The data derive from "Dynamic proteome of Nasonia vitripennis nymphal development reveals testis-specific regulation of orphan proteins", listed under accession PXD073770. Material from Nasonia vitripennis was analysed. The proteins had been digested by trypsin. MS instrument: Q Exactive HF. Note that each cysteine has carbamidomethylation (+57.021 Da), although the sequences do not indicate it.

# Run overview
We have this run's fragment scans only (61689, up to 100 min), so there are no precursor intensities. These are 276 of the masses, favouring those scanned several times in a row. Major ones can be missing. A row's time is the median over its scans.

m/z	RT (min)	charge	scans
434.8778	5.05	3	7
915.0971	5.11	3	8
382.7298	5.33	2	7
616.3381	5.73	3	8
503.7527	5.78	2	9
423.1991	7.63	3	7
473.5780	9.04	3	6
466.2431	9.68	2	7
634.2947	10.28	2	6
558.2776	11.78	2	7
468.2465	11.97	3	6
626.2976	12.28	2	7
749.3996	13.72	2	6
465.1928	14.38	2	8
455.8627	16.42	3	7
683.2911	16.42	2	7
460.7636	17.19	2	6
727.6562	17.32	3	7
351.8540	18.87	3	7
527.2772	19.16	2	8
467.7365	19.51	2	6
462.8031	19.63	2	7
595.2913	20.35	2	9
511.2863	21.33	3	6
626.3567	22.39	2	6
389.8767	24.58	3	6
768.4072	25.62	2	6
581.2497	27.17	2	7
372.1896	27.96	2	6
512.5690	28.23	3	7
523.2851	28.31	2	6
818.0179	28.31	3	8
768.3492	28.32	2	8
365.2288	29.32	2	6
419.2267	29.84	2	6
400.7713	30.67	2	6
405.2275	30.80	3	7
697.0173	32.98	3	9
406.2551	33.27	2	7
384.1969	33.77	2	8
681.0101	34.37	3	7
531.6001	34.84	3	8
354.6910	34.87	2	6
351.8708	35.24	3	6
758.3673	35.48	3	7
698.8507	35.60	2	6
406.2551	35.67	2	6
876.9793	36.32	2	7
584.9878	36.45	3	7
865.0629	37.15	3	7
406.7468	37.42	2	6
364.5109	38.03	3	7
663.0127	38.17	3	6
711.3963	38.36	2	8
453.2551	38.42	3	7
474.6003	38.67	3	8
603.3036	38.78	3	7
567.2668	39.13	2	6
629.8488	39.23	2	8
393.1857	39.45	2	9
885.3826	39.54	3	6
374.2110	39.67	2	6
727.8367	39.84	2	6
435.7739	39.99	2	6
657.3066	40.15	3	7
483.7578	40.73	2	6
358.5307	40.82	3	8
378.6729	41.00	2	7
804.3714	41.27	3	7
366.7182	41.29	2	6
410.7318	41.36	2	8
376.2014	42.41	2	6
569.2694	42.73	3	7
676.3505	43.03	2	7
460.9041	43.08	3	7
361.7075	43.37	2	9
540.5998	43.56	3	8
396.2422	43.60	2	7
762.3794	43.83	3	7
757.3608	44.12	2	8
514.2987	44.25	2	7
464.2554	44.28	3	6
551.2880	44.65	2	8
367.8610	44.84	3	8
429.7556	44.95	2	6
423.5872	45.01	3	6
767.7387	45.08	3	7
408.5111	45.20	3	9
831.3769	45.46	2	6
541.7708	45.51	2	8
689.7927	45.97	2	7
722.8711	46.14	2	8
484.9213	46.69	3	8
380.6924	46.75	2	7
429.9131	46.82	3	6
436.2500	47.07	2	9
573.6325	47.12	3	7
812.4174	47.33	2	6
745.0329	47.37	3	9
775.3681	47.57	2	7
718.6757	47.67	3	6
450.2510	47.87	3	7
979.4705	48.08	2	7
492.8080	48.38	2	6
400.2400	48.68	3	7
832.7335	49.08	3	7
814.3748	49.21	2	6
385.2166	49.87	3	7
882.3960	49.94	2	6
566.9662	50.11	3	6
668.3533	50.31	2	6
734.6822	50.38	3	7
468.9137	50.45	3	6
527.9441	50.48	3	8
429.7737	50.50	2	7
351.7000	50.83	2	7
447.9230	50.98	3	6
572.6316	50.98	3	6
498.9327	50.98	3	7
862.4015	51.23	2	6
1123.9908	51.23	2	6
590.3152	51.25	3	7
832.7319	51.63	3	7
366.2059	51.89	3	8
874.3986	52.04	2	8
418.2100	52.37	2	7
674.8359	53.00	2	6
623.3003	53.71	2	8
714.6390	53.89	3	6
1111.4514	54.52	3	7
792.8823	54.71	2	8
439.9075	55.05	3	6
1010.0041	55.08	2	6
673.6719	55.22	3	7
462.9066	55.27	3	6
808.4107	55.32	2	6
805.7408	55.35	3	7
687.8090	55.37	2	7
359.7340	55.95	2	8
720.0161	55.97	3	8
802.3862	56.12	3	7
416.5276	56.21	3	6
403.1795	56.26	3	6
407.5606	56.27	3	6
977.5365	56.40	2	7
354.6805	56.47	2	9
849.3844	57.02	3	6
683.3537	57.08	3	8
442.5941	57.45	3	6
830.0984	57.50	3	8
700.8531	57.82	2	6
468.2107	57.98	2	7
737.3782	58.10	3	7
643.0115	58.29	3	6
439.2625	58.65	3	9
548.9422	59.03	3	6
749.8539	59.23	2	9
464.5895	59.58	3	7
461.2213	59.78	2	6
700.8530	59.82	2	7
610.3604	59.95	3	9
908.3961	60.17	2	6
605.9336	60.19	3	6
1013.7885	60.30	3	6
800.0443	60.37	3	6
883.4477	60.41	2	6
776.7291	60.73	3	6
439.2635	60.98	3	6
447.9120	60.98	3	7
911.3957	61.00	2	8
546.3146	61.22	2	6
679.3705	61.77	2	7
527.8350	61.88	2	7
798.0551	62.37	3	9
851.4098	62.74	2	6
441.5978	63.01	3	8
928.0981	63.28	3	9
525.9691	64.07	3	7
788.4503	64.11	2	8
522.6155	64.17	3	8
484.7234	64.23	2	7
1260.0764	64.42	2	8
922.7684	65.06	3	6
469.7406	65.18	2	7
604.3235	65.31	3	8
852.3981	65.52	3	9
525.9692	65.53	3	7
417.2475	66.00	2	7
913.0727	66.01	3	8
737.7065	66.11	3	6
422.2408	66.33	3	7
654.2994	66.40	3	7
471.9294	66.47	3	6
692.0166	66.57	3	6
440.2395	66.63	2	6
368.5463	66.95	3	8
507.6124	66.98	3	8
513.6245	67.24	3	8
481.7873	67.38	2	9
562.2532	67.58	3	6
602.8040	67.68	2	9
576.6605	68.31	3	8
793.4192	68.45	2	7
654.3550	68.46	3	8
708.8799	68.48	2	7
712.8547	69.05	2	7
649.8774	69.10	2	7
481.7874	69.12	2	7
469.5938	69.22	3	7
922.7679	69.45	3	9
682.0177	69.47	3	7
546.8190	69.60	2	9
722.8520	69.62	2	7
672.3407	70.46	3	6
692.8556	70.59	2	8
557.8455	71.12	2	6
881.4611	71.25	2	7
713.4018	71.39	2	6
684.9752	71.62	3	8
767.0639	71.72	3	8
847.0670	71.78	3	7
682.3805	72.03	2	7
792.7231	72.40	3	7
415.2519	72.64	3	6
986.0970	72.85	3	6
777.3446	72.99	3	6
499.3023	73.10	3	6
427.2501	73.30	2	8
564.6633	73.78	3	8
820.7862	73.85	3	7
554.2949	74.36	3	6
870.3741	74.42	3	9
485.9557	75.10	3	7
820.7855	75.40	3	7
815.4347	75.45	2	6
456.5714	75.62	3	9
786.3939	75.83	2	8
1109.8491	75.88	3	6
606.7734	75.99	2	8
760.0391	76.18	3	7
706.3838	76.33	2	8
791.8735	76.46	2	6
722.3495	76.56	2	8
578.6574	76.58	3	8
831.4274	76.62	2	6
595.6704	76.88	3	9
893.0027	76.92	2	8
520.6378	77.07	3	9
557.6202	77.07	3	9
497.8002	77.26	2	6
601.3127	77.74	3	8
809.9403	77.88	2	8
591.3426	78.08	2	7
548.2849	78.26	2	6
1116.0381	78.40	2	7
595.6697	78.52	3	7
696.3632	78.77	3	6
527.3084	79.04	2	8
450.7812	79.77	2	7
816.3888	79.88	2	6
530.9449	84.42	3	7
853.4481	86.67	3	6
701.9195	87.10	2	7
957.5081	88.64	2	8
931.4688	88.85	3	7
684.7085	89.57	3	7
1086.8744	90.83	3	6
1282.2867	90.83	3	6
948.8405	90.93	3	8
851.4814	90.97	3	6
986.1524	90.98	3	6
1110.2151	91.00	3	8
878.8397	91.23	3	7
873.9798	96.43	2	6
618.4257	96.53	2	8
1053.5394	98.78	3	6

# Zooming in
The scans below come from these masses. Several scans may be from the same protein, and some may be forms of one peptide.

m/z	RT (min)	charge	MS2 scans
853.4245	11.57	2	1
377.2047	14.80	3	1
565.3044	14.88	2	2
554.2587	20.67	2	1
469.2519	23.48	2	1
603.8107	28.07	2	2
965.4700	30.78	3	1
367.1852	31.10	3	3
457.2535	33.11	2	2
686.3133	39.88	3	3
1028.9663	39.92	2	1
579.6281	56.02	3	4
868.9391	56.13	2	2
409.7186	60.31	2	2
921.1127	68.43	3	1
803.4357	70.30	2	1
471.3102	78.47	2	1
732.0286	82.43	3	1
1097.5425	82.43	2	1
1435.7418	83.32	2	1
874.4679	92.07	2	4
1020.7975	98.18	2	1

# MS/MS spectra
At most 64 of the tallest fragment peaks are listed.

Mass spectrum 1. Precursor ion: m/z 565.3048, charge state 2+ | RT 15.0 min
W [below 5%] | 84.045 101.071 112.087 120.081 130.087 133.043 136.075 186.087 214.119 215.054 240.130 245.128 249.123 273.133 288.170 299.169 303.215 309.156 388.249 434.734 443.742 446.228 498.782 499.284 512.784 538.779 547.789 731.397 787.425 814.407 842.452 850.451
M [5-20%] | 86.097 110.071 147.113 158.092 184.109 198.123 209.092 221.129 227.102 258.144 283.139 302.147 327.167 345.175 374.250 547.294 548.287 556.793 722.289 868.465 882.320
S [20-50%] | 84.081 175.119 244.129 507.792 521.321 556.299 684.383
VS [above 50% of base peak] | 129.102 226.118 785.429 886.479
Fragment assignments:
ion	m/z
y1	175.119
y2	303.215
y3	374.250
y4	521.321
y5	684.383
y6	785.429
y7	886.479
y7++	443.742
y8++	507.792
b2	244.129
b3	345.175
b4	446.228
y1-NH3	158.092
y7-H2O	868.465
y7-H2O++	434.734
y8-H2O++	498.782
y8-NH3++	499.284
b2-H2O	226.118
b2-NH3	227.102
b3-H2O	327.167
prec-H2O++	556.299
prec-NH3++	556.793
imm. K-NH3	84.081
imm. R-NH3	112.087
imm. F	120.081
imm. Y	136.075
Top candidate: DKTTYFAKR (0.99)
Protein: Annexin (100113566, A0A7M7QYY0)

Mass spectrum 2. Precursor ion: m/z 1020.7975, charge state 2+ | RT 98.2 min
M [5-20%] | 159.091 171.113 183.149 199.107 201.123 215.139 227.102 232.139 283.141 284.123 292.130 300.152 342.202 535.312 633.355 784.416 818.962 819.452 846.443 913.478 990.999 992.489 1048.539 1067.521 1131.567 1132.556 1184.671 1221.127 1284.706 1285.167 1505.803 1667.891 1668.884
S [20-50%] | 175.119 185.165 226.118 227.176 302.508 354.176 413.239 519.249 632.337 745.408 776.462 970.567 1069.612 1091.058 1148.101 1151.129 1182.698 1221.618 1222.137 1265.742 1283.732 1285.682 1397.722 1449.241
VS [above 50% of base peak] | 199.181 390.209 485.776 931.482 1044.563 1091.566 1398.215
Fragment assignments: none
Top candidate: unidentified

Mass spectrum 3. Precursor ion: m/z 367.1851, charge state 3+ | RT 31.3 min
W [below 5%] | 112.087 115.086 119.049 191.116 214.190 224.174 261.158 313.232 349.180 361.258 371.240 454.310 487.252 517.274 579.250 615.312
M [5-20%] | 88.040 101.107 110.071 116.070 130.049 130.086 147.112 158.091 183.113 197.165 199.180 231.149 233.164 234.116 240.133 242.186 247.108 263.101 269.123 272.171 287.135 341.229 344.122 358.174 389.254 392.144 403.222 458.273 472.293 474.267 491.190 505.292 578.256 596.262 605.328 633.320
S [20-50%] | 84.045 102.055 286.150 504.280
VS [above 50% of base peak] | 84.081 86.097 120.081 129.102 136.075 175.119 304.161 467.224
Fragment assignments:
ion	m/z
y1	175.119
y2	304.161
y3	467.224
y3++	234.116
y4	596.262
b2	242.186
b3	389.254
b4	504.280
b5	633.320
y1-NH3	158.091
y2-H2O	286.150
y2-NH3	287.135
y4-H2O	578.256
b2-H2O	224.174
b3-H2O	371.240
b4-NH3	487.252
b5-H2O	615.312
a1	101.107
a2	214.190
a3	361.258
a5	605.328
internal IF-CO	233.164
internal IF	261.158
internal FD	263.101
internal FDE	392.144
imm. E-H2O	84.045
imm. K-NH3	84.081
imm. L/I	86.097
imm. D	88.040
imm. E	102.055
imm. R-NH3	112.087
imm. F	120.081
imm. Y	136.075
Top candidate: KIFDEYER (0.99)
Protein: Annexin (100113566, A0A7M7QYY0)

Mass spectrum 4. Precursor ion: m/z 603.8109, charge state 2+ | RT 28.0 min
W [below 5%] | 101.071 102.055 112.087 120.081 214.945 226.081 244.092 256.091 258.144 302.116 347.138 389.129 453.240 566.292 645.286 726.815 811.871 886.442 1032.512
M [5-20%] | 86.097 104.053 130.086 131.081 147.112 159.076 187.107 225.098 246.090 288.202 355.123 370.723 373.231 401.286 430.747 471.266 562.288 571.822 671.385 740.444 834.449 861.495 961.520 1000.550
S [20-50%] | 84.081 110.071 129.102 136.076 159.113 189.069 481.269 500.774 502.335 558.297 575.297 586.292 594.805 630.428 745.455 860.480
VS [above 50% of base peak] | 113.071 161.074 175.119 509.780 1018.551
Fragment assignments:
ion	m/z
y1	175.119
y2	288.202
y3	401.286
y4	502.335
y5	630.428
y6	745.455
y6++	373.231
y7	860.480
y7++	430.747
y8++	481.269
y9	1018.551
y9++	509.780
y10++	575.297
b2	189.069
b3	246.090
b4	347.138
y9-H2O	1000.550
y9-H2O++	500.774
y10-H2O++	566.292
a2	161.074
prec-H2O++	594.805
internal GT-CO	131.081
internal GT	159.076
internal GTDD	389.129
imm. K-NH3	84.081
imm. L/I	86.097
imm. M	104.053
imm. R-NH3	112.087
Top candidate: GMGTDDKTLIR (0.99)
Protein: Annexin (100113566, A0A7M7QYY0)

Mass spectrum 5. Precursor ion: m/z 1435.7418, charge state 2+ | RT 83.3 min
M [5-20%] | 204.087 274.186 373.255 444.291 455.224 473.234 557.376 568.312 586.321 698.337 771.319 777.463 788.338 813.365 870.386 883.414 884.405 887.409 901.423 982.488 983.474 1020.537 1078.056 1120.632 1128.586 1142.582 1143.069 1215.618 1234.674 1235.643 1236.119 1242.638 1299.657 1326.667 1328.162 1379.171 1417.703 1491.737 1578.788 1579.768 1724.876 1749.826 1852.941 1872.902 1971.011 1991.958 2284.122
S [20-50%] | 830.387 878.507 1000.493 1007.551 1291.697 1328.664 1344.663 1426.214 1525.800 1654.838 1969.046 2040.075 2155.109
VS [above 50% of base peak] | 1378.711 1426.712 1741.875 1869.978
Fragment assignments:
ion	m/z
y2	274.186
y3	373.255
y4	444.291
y5	557.376
y7	777.463
y8	878.507
y9	1007.551
y10	1120.632
y11	1234.674
y12	1291.697
y14	1525.800
y15	1654.838
y16	1741.875
y17	1869.978
y18	1969.046
y19	2040.075
y19++	1020.537
y20	2155.109
y20++	1078.056
y21	2284.122
y21++	1142.582
y23++	1242.638
y24++	1299.657
y25++	1328.162
b5	473.234
b6	586.321
b8	830.387
b9	901.423
b10	1000.493
b11	1128.586
b12	1215.618
b13	1344.663
b14	1491.737
b17	1749.826
b19	1991.958
y17-NH3	1852.941
b5-H2O	455.224
b6-H2O	568.312
b7-NH3	698.337
b8-NH3	813.365
b9-H2O	883.414
b9-NH3	884.405
b10-H2O	982.488
b10-NH3	983.474
b13-H2O	1326.667
prec-H2O++	1426.214
prec-NH3++	1426.712
y25++ M+1	1328.664
Top candidate: ITGNSIEDAVKSEFSGNLETGYLAVVR picked at isotope +1 (0.99)
Protein: Annexin (100113566, A0A7M7QYY0)

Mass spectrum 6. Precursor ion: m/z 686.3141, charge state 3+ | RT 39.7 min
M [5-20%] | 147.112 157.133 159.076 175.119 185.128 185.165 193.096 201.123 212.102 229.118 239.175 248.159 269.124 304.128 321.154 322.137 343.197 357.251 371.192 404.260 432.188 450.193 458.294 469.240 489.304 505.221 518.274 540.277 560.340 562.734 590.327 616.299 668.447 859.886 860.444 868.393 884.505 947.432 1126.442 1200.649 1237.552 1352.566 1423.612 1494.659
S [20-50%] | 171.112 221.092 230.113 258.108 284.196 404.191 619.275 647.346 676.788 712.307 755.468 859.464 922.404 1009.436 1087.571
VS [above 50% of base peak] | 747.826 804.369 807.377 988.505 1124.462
Fragment assignments:
ion	m/z
y1	175.119
y3	404.260
y5	590.327
y6	647.346
y7	807.377
y7++	404.191
y8	922.404
y9	1009.436
y9++	505.221
y10	1124.462
y10++	562.734
y11	1237.552
y11++	619.275
y12	1352.566
y12++	676.788
y13	1423.612
y13++	712.307
y14	1494.659
y14++	747.826
y15++	804.369
y16++	868.393
y18++	947.432
b2	221.092
b3	322.137
b4	450.193
y16-NH3++	859.886
b3-H2O	304.128
b4-H2O	432.188
b6-H2O	616.299
a2	193.096
internal LA-CO	157.133
internal GT	159.076
internal LA	185.128
internal DI-CO	201.123
internal TQ-H2O	212.102
internal DI	229.118
internal TQ	230.113
internal AAD	258.108
internal TQL	343.197
internal LAAD	371.192
Top candidate: YGTQLAADIDSDCGGETKR (0.99)
Protein: Annexin (100113566, A0A7M7QYY0)
Probably co-isolated: VAIVEGNQALQTK [z=2] - y1 147.112, b2 171.112, y2 248.159, b3 284.196, y4 489.304, y5 560.340, y8 859.464, y9 988.505, y10 1087.571, y11 1200.649

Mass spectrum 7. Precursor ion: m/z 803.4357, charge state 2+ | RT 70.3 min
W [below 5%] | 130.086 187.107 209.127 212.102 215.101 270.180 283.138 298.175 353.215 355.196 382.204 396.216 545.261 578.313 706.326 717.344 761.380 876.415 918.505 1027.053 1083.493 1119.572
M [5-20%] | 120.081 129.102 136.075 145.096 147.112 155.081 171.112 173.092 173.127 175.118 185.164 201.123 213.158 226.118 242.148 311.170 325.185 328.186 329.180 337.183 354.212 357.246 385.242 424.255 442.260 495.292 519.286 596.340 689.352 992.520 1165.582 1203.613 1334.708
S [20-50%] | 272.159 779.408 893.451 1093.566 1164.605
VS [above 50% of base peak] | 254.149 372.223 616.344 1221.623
Fragment assignments:
ion	m/z
y1	147.112
y3	372.223
y4	519.286
y5	616.344
y6	779.408
y7	893.451
y8	992.520
y9	1093.566
y10	1164.605
y11	1221.623
y12	1334.708
b2	173.092
b3	272.159
b4	385.242
y1-H2O	129.102
y1-NH3	130.086
y3-H2O	354.212
y3-NH3	355.196
y7-NH3	876.415
y11-H2O	1203.613
b2-H2O	155.081
b3-H2O	254.149
b5-H2O	424.255
b6-H2O	495.292
b7-H2O	596.340
a2	145.096
a4	357.246
internal LG	171.112
internal TV-CO	173.127
internal VL-CO	185.164
internal TV	201.123
internal VL	213.158
internal PQ	226.118
internal LGA	242.148
internal VLG	270.180
internal GATV	329.180
imm. F	120.081
imm. Y	136.075
Top candidate: ATVLGATVNYPFPQK (0.99)
Protein: MD-2-related lipid-recognition domain-containing protein (A0A7M7QFE0)

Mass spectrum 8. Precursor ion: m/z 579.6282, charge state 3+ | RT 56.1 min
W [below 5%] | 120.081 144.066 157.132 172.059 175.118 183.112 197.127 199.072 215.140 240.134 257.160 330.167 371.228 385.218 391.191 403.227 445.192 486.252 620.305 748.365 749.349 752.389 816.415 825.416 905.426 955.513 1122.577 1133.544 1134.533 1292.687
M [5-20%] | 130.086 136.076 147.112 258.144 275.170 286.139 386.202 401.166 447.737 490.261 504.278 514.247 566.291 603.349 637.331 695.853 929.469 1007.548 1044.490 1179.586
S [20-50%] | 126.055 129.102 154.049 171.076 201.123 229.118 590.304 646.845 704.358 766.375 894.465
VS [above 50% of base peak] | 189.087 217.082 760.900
Fragment assignments:
ion	m/z
y1	147.112
y2	275.170
y3	403.227
y4	566.291
y5	637.331
y6	766.375
y7	894.465
y7++	447.737
y8	1007.548
y8++	504.278
y9	1122.577
y10	1179.586
y10++	590.304
y11	1292.687
y11++	646.845
y12++	704.358
y13++	760.900
y14++	825.416
b2	217.082
b3	330.167
b4	445.192
b9++	486.252
y1-H2O	129.102
y1-NH3	130.086
y2-H2O	257.160
y2-NH3	258.144
y3-H2O	385.218
y3-NH3	386.202
y5-NH3	620.305
y6-H2O	748.365
y6-NH3	749.349
y13-NH3++	752.389
y14-H2O++	816.415
b2-H2O	199.072
a2	189.087
internal ID-CO	201.123
internal ID	229.118
internal DLG	286.139
internal IKE	371.228
internal DLGD	401.166
imm. Y	136.076
Top candidate: SEIDLGDIKEAYQQK (0.99)
Protein: Annexin (100113566, A0A7M7QYY0)

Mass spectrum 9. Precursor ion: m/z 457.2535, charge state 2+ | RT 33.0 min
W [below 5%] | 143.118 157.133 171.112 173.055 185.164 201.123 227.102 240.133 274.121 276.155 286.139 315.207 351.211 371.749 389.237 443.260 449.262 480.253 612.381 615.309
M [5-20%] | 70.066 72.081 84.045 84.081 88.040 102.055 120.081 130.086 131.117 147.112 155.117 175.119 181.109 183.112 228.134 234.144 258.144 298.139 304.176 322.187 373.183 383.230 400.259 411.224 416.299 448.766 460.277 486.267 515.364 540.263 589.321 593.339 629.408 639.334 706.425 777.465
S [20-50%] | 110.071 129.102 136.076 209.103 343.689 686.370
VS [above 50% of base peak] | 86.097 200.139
Fragment assignments:
ion	m/z
y1	147.112
y2	276.155
y3	389.237
y4	460.277
y5	589.321
y6	686.370
y6++	343.689
b2	228.134
y1-H2O	129.102
y1-NH3	130.086
y2-H2O	258.144
a2	200.139
internal PE	227.102
internal PEA	298.139
internal LPEA	411.224
internal PEAIE	540.263
imm. P	70.066
imm. E-H2O	84.045
imm. K-NH3	84.081
imm. L/I	86.097
imm. E	102.055
Top candidate: NLPEAIEK (0.99)
Protein: dihydrofolate reductase (100122177, A0A7M7HDG9)

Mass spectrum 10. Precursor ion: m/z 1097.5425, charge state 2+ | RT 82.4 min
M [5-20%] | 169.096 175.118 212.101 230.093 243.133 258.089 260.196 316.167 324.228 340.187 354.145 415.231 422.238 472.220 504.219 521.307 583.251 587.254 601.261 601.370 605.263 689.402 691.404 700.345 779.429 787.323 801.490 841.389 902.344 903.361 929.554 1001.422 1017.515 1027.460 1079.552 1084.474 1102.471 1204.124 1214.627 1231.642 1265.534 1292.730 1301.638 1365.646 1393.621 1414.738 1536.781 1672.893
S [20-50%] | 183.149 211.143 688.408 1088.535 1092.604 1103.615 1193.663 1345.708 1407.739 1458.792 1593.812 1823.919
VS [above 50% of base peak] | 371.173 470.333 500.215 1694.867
Fragment assignments:
ion	m/z
y2	260.196
y4	470.333
y5	601.370
y6	688.408
y7	801.490
y8	929.554
y9	1092.604
y10	1193.663
y11	1292.730
y12	1407.739
y13	1536.781
y14	1593.812
y15	1694.867
y16	1823.919
y18++	1017.515
b2	258.089
b3	371.173
b4	500.215
b5	601.261
b7	787.323
b8	902.344
b9	1001.422
b10	1102.471
b11	1265.534
b12	1393.621
b5-H2O	583.251
b10-H2O	1084.474
a2	230.093
a4	472.220
prec-H2O++	1088.535
internal PL-CO	183.149
internal PL	211.143
internal LE	243.133
internal PIL	324.228
internal PLE	340.187
Top candidate: CPLETGEDVTYQLSMPILK (0.99)
Protein: MD-2-related lipid-recognition domain-containing protein (A0A7M7QFE0)

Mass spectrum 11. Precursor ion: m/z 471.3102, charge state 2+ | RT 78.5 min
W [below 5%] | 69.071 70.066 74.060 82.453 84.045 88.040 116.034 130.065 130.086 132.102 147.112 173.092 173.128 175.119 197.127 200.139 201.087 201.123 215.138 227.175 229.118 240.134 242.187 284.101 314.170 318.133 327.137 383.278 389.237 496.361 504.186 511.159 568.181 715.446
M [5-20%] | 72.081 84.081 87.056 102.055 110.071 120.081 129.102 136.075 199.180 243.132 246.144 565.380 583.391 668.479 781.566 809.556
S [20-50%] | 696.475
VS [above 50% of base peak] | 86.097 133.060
Fragment assignments:
ion	m/z
y1	133.060
y2	246.144
b3	383.278
b4	496.361
b5	583.391
b6	696.475
b7	809.556
y1-NH3	116.034
y2-NH3	229.118
b5-H2O	565.380
a6	668.479
a7	781.566
internal IS-CO	173.128
internal LL-CO	199.180
internal IS	201.123
internal LL	227.175
imm. L/I	86.097
imm. N	87.056
Top candidate: RLLISLLN (0.98)
Protein: Annexin (100113566, A0A7M7QYY0)

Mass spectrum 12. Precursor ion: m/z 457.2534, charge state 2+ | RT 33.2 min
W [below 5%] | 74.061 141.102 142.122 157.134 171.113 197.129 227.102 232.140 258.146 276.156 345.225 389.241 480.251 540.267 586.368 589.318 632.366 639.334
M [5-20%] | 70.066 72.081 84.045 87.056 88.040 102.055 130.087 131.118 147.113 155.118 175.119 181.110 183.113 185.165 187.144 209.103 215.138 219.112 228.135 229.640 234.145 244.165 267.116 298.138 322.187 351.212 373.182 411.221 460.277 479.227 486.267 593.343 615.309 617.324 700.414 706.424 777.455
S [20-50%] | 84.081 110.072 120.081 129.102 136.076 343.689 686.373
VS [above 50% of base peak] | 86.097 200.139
The same precursor as scan 9 and at about the same time. The peaks in common include scan 9's b2, y1, y2, y3, y4, y5, y6 and y6++.
Fragment assignments:
ion	m/z
y1	147.113
y2	276.156
y3	389.241
y4	460.277
y5	589.318
y6	686.373
y6++	343.689
b2	228.135
y1-H2O	129.102
y1-NH3	130.087
y2-H2O	258.146
a1	87.056
a2	200.139
internal PEA	298.138
internal LPEA	411.221
internal PEAIE	540.267
imm. P	70.066
imm. E-H2O	84.045
imm. K-NH3	84.081
imm. L/I	86.097
imm. E	102.055
Top candidate: NLPEAIEK (0.99)
Protein: dihydrofolate reductase (100122177, A0A7M7HDG9)

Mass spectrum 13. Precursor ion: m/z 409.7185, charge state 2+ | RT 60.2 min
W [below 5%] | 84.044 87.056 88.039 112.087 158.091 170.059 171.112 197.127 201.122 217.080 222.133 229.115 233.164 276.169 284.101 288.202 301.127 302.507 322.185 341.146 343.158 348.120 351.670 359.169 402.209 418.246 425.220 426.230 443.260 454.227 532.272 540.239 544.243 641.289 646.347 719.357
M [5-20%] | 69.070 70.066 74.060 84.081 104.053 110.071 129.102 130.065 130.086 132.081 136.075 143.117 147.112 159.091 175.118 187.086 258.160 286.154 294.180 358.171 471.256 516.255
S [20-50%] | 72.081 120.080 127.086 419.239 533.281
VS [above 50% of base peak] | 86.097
Fragment assignments:
ion	m/z
y1	175.118
y2	288.202
y3	419.239
y5	533.281
b2	286.154
y1-NH3	158.091
y3-NH3	402.209
y5-NH3	516.255
a2	258.160
imm. L/I	86.097
imm. M	104.053
imm. R-NH3	112.087
Top candidate: (+42.01)-RSGGMLR (0.90)
Protein: Uncharacterized protein (100122515, A0A7M7GCD8)

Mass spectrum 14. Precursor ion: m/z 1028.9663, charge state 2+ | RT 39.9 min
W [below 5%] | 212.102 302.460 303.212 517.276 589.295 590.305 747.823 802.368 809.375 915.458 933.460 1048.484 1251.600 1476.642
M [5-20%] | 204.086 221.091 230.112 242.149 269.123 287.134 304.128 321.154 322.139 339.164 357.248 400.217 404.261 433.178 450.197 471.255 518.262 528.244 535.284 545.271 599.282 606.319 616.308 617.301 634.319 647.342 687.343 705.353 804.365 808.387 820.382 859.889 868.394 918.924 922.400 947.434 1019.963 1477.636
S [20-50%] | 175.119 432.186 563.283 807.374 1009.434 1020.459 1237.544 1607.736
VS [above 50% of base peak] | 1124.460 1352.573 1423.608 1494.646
Same neutral mass as scan 6, in a different charge state and at about the same time. The peaks in common include scan 6's y11, y12, y13, y14, y14++, y15++, y16++ and y18++.
Fragment assignments:
ion	m/z
y1	175.119
y2	303.212
y3	404.261
y6	647.342
y7	807.374
y8	922.400
y9	1009.434
y10	1124.460
y11	1237.544
y12	1352.573
y13	1423.608
y14	1494.646
y14++	747.823
y15	1607.736
y15++	804.365
y16++	868.394
y17++	918.924
y18++	947.434
b2	221.091
b3	322.139
b4	450.197
b5	563.283
b6	634.319
b7	705.353
b8	820.382
b9	933.460
b10	1048.484
y14-H2O	1476.642
y14-NH3	1477.636
y16-NH3++	859.889
b3-H2O	304.128
b4-H2O	432.186
b5-H2O	545.271
b6-H2O	616.308
b7-H2O	687.343
b8-H2O	802.368
b9-H2O	915.458
a5	535.284
a6	606.319
prec-H2O++	1019.963
prec-NH3++	1020.459
internal TQ-H2O	212.102
internal TQ	230.112
internal QL	242.149
internal GTQ-H2O	269.123
internal GTQ	287.134
internal GTQL	400.217
Top candidate: YGTQLAADIDSDCGGETKR (0.99)
Protein: Annexin (100113566, A0A7M7QYY0)

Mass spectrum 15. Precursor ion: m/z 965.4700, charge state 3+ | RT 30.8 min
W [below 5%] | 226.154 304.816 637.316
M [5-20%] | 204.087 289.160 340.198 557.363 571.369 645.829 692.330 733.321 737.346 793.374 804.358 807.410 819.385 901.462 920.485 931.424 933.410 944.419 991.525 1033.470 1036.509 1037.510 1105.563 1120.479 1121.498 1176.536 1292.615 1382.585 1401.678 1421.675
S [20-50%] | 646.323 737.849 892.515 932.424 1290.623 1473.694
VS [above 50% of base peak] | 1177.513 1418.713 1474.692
Fragment assignments: none
Top candidate: no peptide assigned

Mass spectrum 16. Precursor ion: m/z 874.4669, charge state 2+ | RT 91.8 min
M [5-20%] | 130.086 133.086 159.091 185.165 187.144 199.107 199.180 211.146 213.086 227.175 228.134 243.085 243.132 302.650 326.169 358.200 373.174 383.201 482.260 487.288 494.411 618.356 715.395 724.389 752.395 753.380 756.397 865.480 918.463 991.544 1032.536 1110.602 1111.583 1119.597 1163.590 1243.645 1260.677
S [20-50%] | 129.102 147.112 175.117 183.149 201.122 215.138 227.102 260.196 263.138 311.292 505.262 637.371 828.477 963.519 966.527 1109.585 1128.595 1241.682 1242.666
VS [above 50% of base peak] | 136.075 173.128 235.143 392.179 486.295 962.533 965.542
Fragment assignments: none
Top candidate: unknown
Seems to contain ions of: VYEILYHLTQPEIK [z=2] - y1 147.112, y2 260.196, b2 263.138, b3 392.179, y4 486.295, b4 505.262, y6 715.395, y7 828.477, y8 965.542, y10 1241.682

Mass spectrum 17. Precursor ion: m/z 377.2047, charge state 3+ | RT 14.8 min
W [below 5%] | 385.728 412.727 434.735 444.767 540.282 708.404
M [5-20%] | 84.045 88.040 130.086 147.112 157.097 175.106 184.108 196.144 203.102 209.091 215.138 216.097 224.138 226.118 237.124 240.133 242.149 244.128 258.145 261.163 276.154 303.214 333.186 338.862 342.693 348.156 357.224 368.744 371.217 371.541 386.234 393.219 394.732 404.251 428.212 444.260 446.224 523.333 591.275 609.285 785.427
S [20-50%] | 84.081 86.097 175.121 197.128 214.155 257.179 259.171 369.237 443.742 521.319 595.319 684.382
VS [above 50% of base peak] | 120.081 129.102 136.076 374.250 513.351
Same neutral mass as scan 1, in a different charge state and at about the same time. The peaks in common include scan 1's b4, y1, y2, y3, y4, y5, y6 and y7++.
Fragment assignments:
ion	m/z
y1	175.121
y2	303.214
y3	374.250
y4	521.319
y4++	261.163
y5	684.382
y5++	342.693
y6	785.427
y6++	393.219
y7++	443.742
y8+++	338.862
b2	244.128
b4	446.224
b5	609.285
y3-NH3	357.224
y7-H2O++	434.735
b2-H2O	226.118
b4-H2O	428.212
b5-H2O	591.275
a1	88.040
imm. K-NH3	84.081
imm. F	120.081
imm. Y	136.076
Top candidate: DKTTYFAKR (0.99)
Protein: Annexin (100113566, A0A7M7QYY0)

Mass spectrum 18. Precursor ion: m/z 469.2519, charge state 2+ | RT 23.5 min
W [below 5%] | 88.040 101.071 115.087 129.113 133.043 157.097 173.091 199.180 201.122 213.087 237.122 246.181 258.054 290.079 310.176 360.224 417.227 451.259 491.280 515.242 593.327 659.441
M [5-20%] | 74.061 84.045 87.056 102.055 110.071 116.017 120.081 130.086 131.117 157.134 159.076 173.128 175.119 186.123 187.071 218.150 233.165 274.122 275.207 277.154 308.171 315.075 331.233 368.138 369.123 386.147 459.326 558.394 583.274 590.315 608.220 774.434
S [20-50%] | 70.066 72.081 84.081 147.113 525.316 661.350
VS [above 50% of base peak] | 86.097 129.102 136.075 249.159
Fragment assignments:
ion	m/z
y1	147.113
y2	246.181
y3	360.224
y5	590.315
y6	661.350
y7	774.434
b2	277.154
y1-H2O	129.102
y1-NH3	130.086
a2	249.159
internal AT	173.091
imm. V	72.081
imm. T	74.061
imm. E-H2O	84.045
imm. K-NH3	84.081
imm. L/I	86.097
imm. N	87.056
imm. E	102.055
imm. Y	136.075
Top candidate: YLATENVK (0.99)
Protein: Proteasome assembly chaperone 2 (100124090, A0A7M7IRJ0)

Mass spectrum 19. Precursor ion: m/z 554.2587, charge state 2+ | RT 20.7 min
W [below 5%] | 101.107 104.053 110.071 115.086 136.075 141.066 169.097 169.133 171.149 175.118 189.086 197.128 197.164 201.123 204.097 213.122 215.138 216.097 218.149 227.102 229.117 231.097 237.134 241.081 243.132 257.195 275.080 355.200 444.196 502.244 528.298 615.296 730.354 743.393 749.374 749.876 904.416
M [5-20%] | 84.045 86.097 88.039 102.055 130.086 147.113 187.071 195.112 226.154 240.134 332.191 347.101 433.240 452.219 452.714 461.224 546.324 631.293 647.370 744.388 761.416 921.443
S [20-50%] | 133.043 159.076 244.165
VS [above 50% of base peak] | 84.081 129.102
Fragment assignments:
ion	m/z
y1	147.113
y2	218.149
y3	332.191
y4	433.240
y5	546.324
y6	647.370
y7	761.416
y8	921.443
y8++	461.224
b2	187.071
b3	347.101
y1-H2O	129.102
y1-NH3	130.086
y2-NH3	201.123
y7-NH3	744.388
y8-NH3	904.416
y8-H2O++	452.219
y8-NH3++	452.714
a1	88.039
a2	159.076
imm. K-NH3	84.081
imm. L/I	86.097
imm. K	101.107
imm. C(cam)	133.043
Top candidate: DACNTLTNAK (0.99)
Protein: MD-2-related lipid-recognition domain-containing protein (A0A7M7QFE0)

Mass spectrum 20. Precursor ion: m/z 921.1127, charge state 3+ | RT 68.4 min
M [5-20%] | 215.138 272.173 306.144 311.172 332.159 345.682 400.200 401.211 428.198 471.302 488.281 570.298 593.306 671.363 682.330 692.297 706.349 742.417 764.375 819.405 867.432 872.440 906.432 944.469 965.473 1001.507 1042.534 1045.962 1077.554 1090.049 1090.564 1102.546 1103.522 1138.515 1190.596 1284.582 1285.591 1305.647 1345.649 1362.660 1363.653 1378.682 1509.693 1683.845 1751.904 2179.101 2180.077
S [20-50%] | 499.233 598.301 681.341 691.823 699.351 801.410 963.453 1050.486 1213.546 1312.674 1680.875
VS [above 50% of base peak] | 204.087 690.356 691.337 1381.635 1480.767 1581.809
Fragment assignments: none
Top candidate: unassigned

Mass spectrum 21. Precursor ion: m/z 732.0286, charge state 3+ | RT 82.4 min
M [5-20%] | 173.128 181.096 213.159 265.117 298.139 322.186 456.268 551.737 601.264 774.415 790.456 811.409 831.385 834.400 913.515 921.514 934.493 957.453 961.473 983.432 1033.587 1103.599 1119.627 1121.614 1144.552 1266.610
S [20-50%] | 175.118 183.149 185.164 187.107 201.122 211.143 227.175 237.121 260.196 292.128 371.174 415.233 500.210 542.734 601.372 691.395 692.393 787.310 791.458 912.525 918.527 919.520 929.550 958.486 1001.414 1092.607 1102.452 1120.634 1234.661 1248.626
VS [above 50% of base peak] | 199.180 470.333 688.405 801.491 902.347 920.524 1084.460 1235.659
The same neutral mass as scan 10, at another charge and at about the same time. The peaks in common include that scan's b9, y2, y4, y5, y6, y7, y8 and y9.
Fragment assignments:
ion	m/z
y2	260.196
y4	470.333
y5	601.372
y6	688.405
y7	801.491
y8	929.550
y9	1092.607
b3	371.174
b4	500.210
b5	601.264
b8	902.347
b9	1001.414
y8-NH3	912.525
y8-H2O++	456.268
b10-H2O	1084.460
Top candidate: CPLETGEDVTYQLSMPILK (0.99)
Protein: MD-2-related lipid-recognition domain-containing protein (A0A7M7QFE0)

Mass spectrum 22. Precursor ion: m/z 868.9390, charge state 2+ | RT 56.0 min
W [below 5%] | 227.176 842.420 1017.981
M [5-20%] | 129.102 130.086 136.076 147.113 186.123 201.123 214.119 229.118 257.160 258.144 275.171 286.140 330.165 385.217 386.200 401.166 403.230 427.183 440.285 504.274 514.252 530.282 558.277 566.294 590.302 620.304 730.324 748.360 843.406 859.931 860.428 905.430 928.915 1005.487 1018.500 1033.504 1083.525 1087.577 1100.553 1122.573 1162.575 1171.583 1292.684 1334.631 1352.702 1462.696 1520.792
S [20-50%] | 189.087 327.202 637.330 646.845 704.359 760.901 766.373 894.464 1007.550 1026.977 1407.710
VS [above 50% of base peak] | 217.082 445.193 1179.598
Same neutral mass as scan 8, at another charge and at about the same time. The peaks in common include that scan's y8++, y9, y10, y10++, y11, y11++, y12++ and y13++.
Fragment assignments:
ion	m/z
y1	147.113
y2	275.171
y3	403.230
y4	566.294
y5	637.330
y6	766.373
y7	894.464
y8	1007.550
y8++	504.274
y9	1122.573
y10	1179.598
y10++	590.302
y11	1292.684
y11++	646.845
y12	1407.710
y12++	704.359
y13	1520.792
y13++	760.901
b2	217.082
b3	330.165
b4	445.193
b5	558.277
b7	730.324
b8	843.406
b10	1100.553
b11	1171.583
b13	1462.696
y1-H2O	129.102
y1-NH3	130.086
y2-H2O	257.160
y2-NH3	258.144
y3-H2O	385.217
y3-NH3	386.200
y5-NH3	620.304
y6-H2O	748.360
y10-NH3	1162.575
b4-H2O	427.183
b10-NH3	1083.525
a2	189.087
a5	530.282
prec-H2O++	859.931
prec-NH3++	860.428
internal ID-CO	201.123
internal ID	229.118
internal DLG	286.140
internal DLGD	401.166
imm. Y	136.076
Top candidate: SEIDLGDIKEAYQQK (0.99)
Protein: Annexin (100113566, A0A7M7QYY0)

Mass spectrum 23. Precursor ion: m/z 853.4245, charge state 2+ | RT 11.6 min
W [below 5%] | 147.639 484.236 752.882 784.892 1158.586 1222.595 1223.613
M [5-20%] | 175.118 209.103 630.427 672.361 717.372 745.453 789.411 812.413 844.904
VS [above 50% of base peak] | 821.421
Against scan 4, this peptide measures about 499.23 Da heavier. Recurring here: scan 4's y1, y5 and y6.
Fragment assignments:
ion	m/z
y1	175.118
y5	630.427
y6	745.453
y11	1222.595
y14++	784.892
b2	209.103
b4	484.236
prec-CH4SO++	821.421
prec-NH3++	844.904
Top candidate: HAM(+15.99)KGM(+15.99)GTDDKTLIR (0.90)
Protein: Annexin (100113566, A0A7M7QYY0)

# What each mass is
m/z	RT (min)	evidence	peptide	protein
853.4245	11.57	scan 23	HAM(+15.99)KGM(+15.99)GTDDKTLIR	Annexin (A0A7M7QYY0)
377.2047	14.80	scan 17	DKTTYFAKR	Annexin (A0A7M7QYY0)
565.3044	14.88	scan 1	DKTTYFAKR	Annexin (A0A7M7QYY0)
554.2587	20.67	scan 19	DACNTLTNAK	MD-2-related lipid-recognition domain-containing protein (A0A7M7QFE0)
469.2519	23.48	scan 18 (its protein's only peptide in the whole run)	YLATENVK	Proteasome assembly chaperone 2 (A0A7M7IRJ0) (rests on one peptide)
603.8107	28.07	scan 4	GMGTDDKTLIR	Annexin (A0A7M7QYY0)
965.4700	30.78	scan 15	unknown	-
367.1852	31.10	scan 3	KIFDEYER	Annexin (A0A7M7QYY0)
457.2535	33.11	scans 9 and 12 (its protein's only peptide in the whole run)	NLPEAIEK	dihydrofolate reductase (A0A7M7HDG9) (rests on one peptide)
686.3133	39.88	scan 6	YGTQLAADIDSDCGGETKR	Annexin (A0A7M7QYY0)
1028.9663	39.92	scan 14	YGTQLAADIDSDCGGETKR	Annexin (A0A7M7QYY0)
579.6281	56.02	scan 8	SEIDLGDIKEAYQQK	Annexin (A0A7M7QYY0)
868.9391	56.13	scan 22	SEIDLGDIKEAYQQK	Annexin (A0A7M7QYY0)
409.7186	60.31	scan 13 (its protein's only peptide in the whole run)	(+42.01)-RSGGMLR	Uncharacterized protein (A0A7M7GCD8) (rests on one peptide)
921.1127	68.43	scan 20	unknown	-
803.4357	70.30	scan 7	ATVLGATVNYPFPQK	MD-2-related lipid-recognition domain-containing protein (A0A7M7QFE0)
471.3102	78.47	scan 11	RLLISLLN	Annexin (A0A7M7QYY0)
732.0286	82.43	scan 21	CPLETGEDVTYQLSMPILK	MD-2-related lipid-recognition domain-containing protein (A0A7M7QFE0)
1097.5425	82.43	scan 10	CPLETGEDVTYQLSMPILK	MD-2-related lipid-recognition domain-containing protein (A0A7M7QFE0)
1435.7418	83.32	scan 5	ITGNSIEDAVKSEFSGNLETGYLAVVR picked at isotope +1	Annexin (A0A7M7QYY0)
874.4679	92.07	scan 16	unknown	-
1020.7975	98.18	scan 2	unknown	-

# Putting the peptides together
- Scans 1, 3, 4, 5, 6, 8, 11, 14, 17, 22 and 23: 8 peptides of Annexin (100113566, A0A7M7QYY0). These scans cover residues 214-248, 252-260, 263-277 and 283-323 of its 323 residues.
- Scans 7, 10, 19 and 21: 3 peptides of MD-2-related lipid-recognition domain-containing protein (A0A7M7QFE0). These scans cover residues 74-117 of its 150 residues.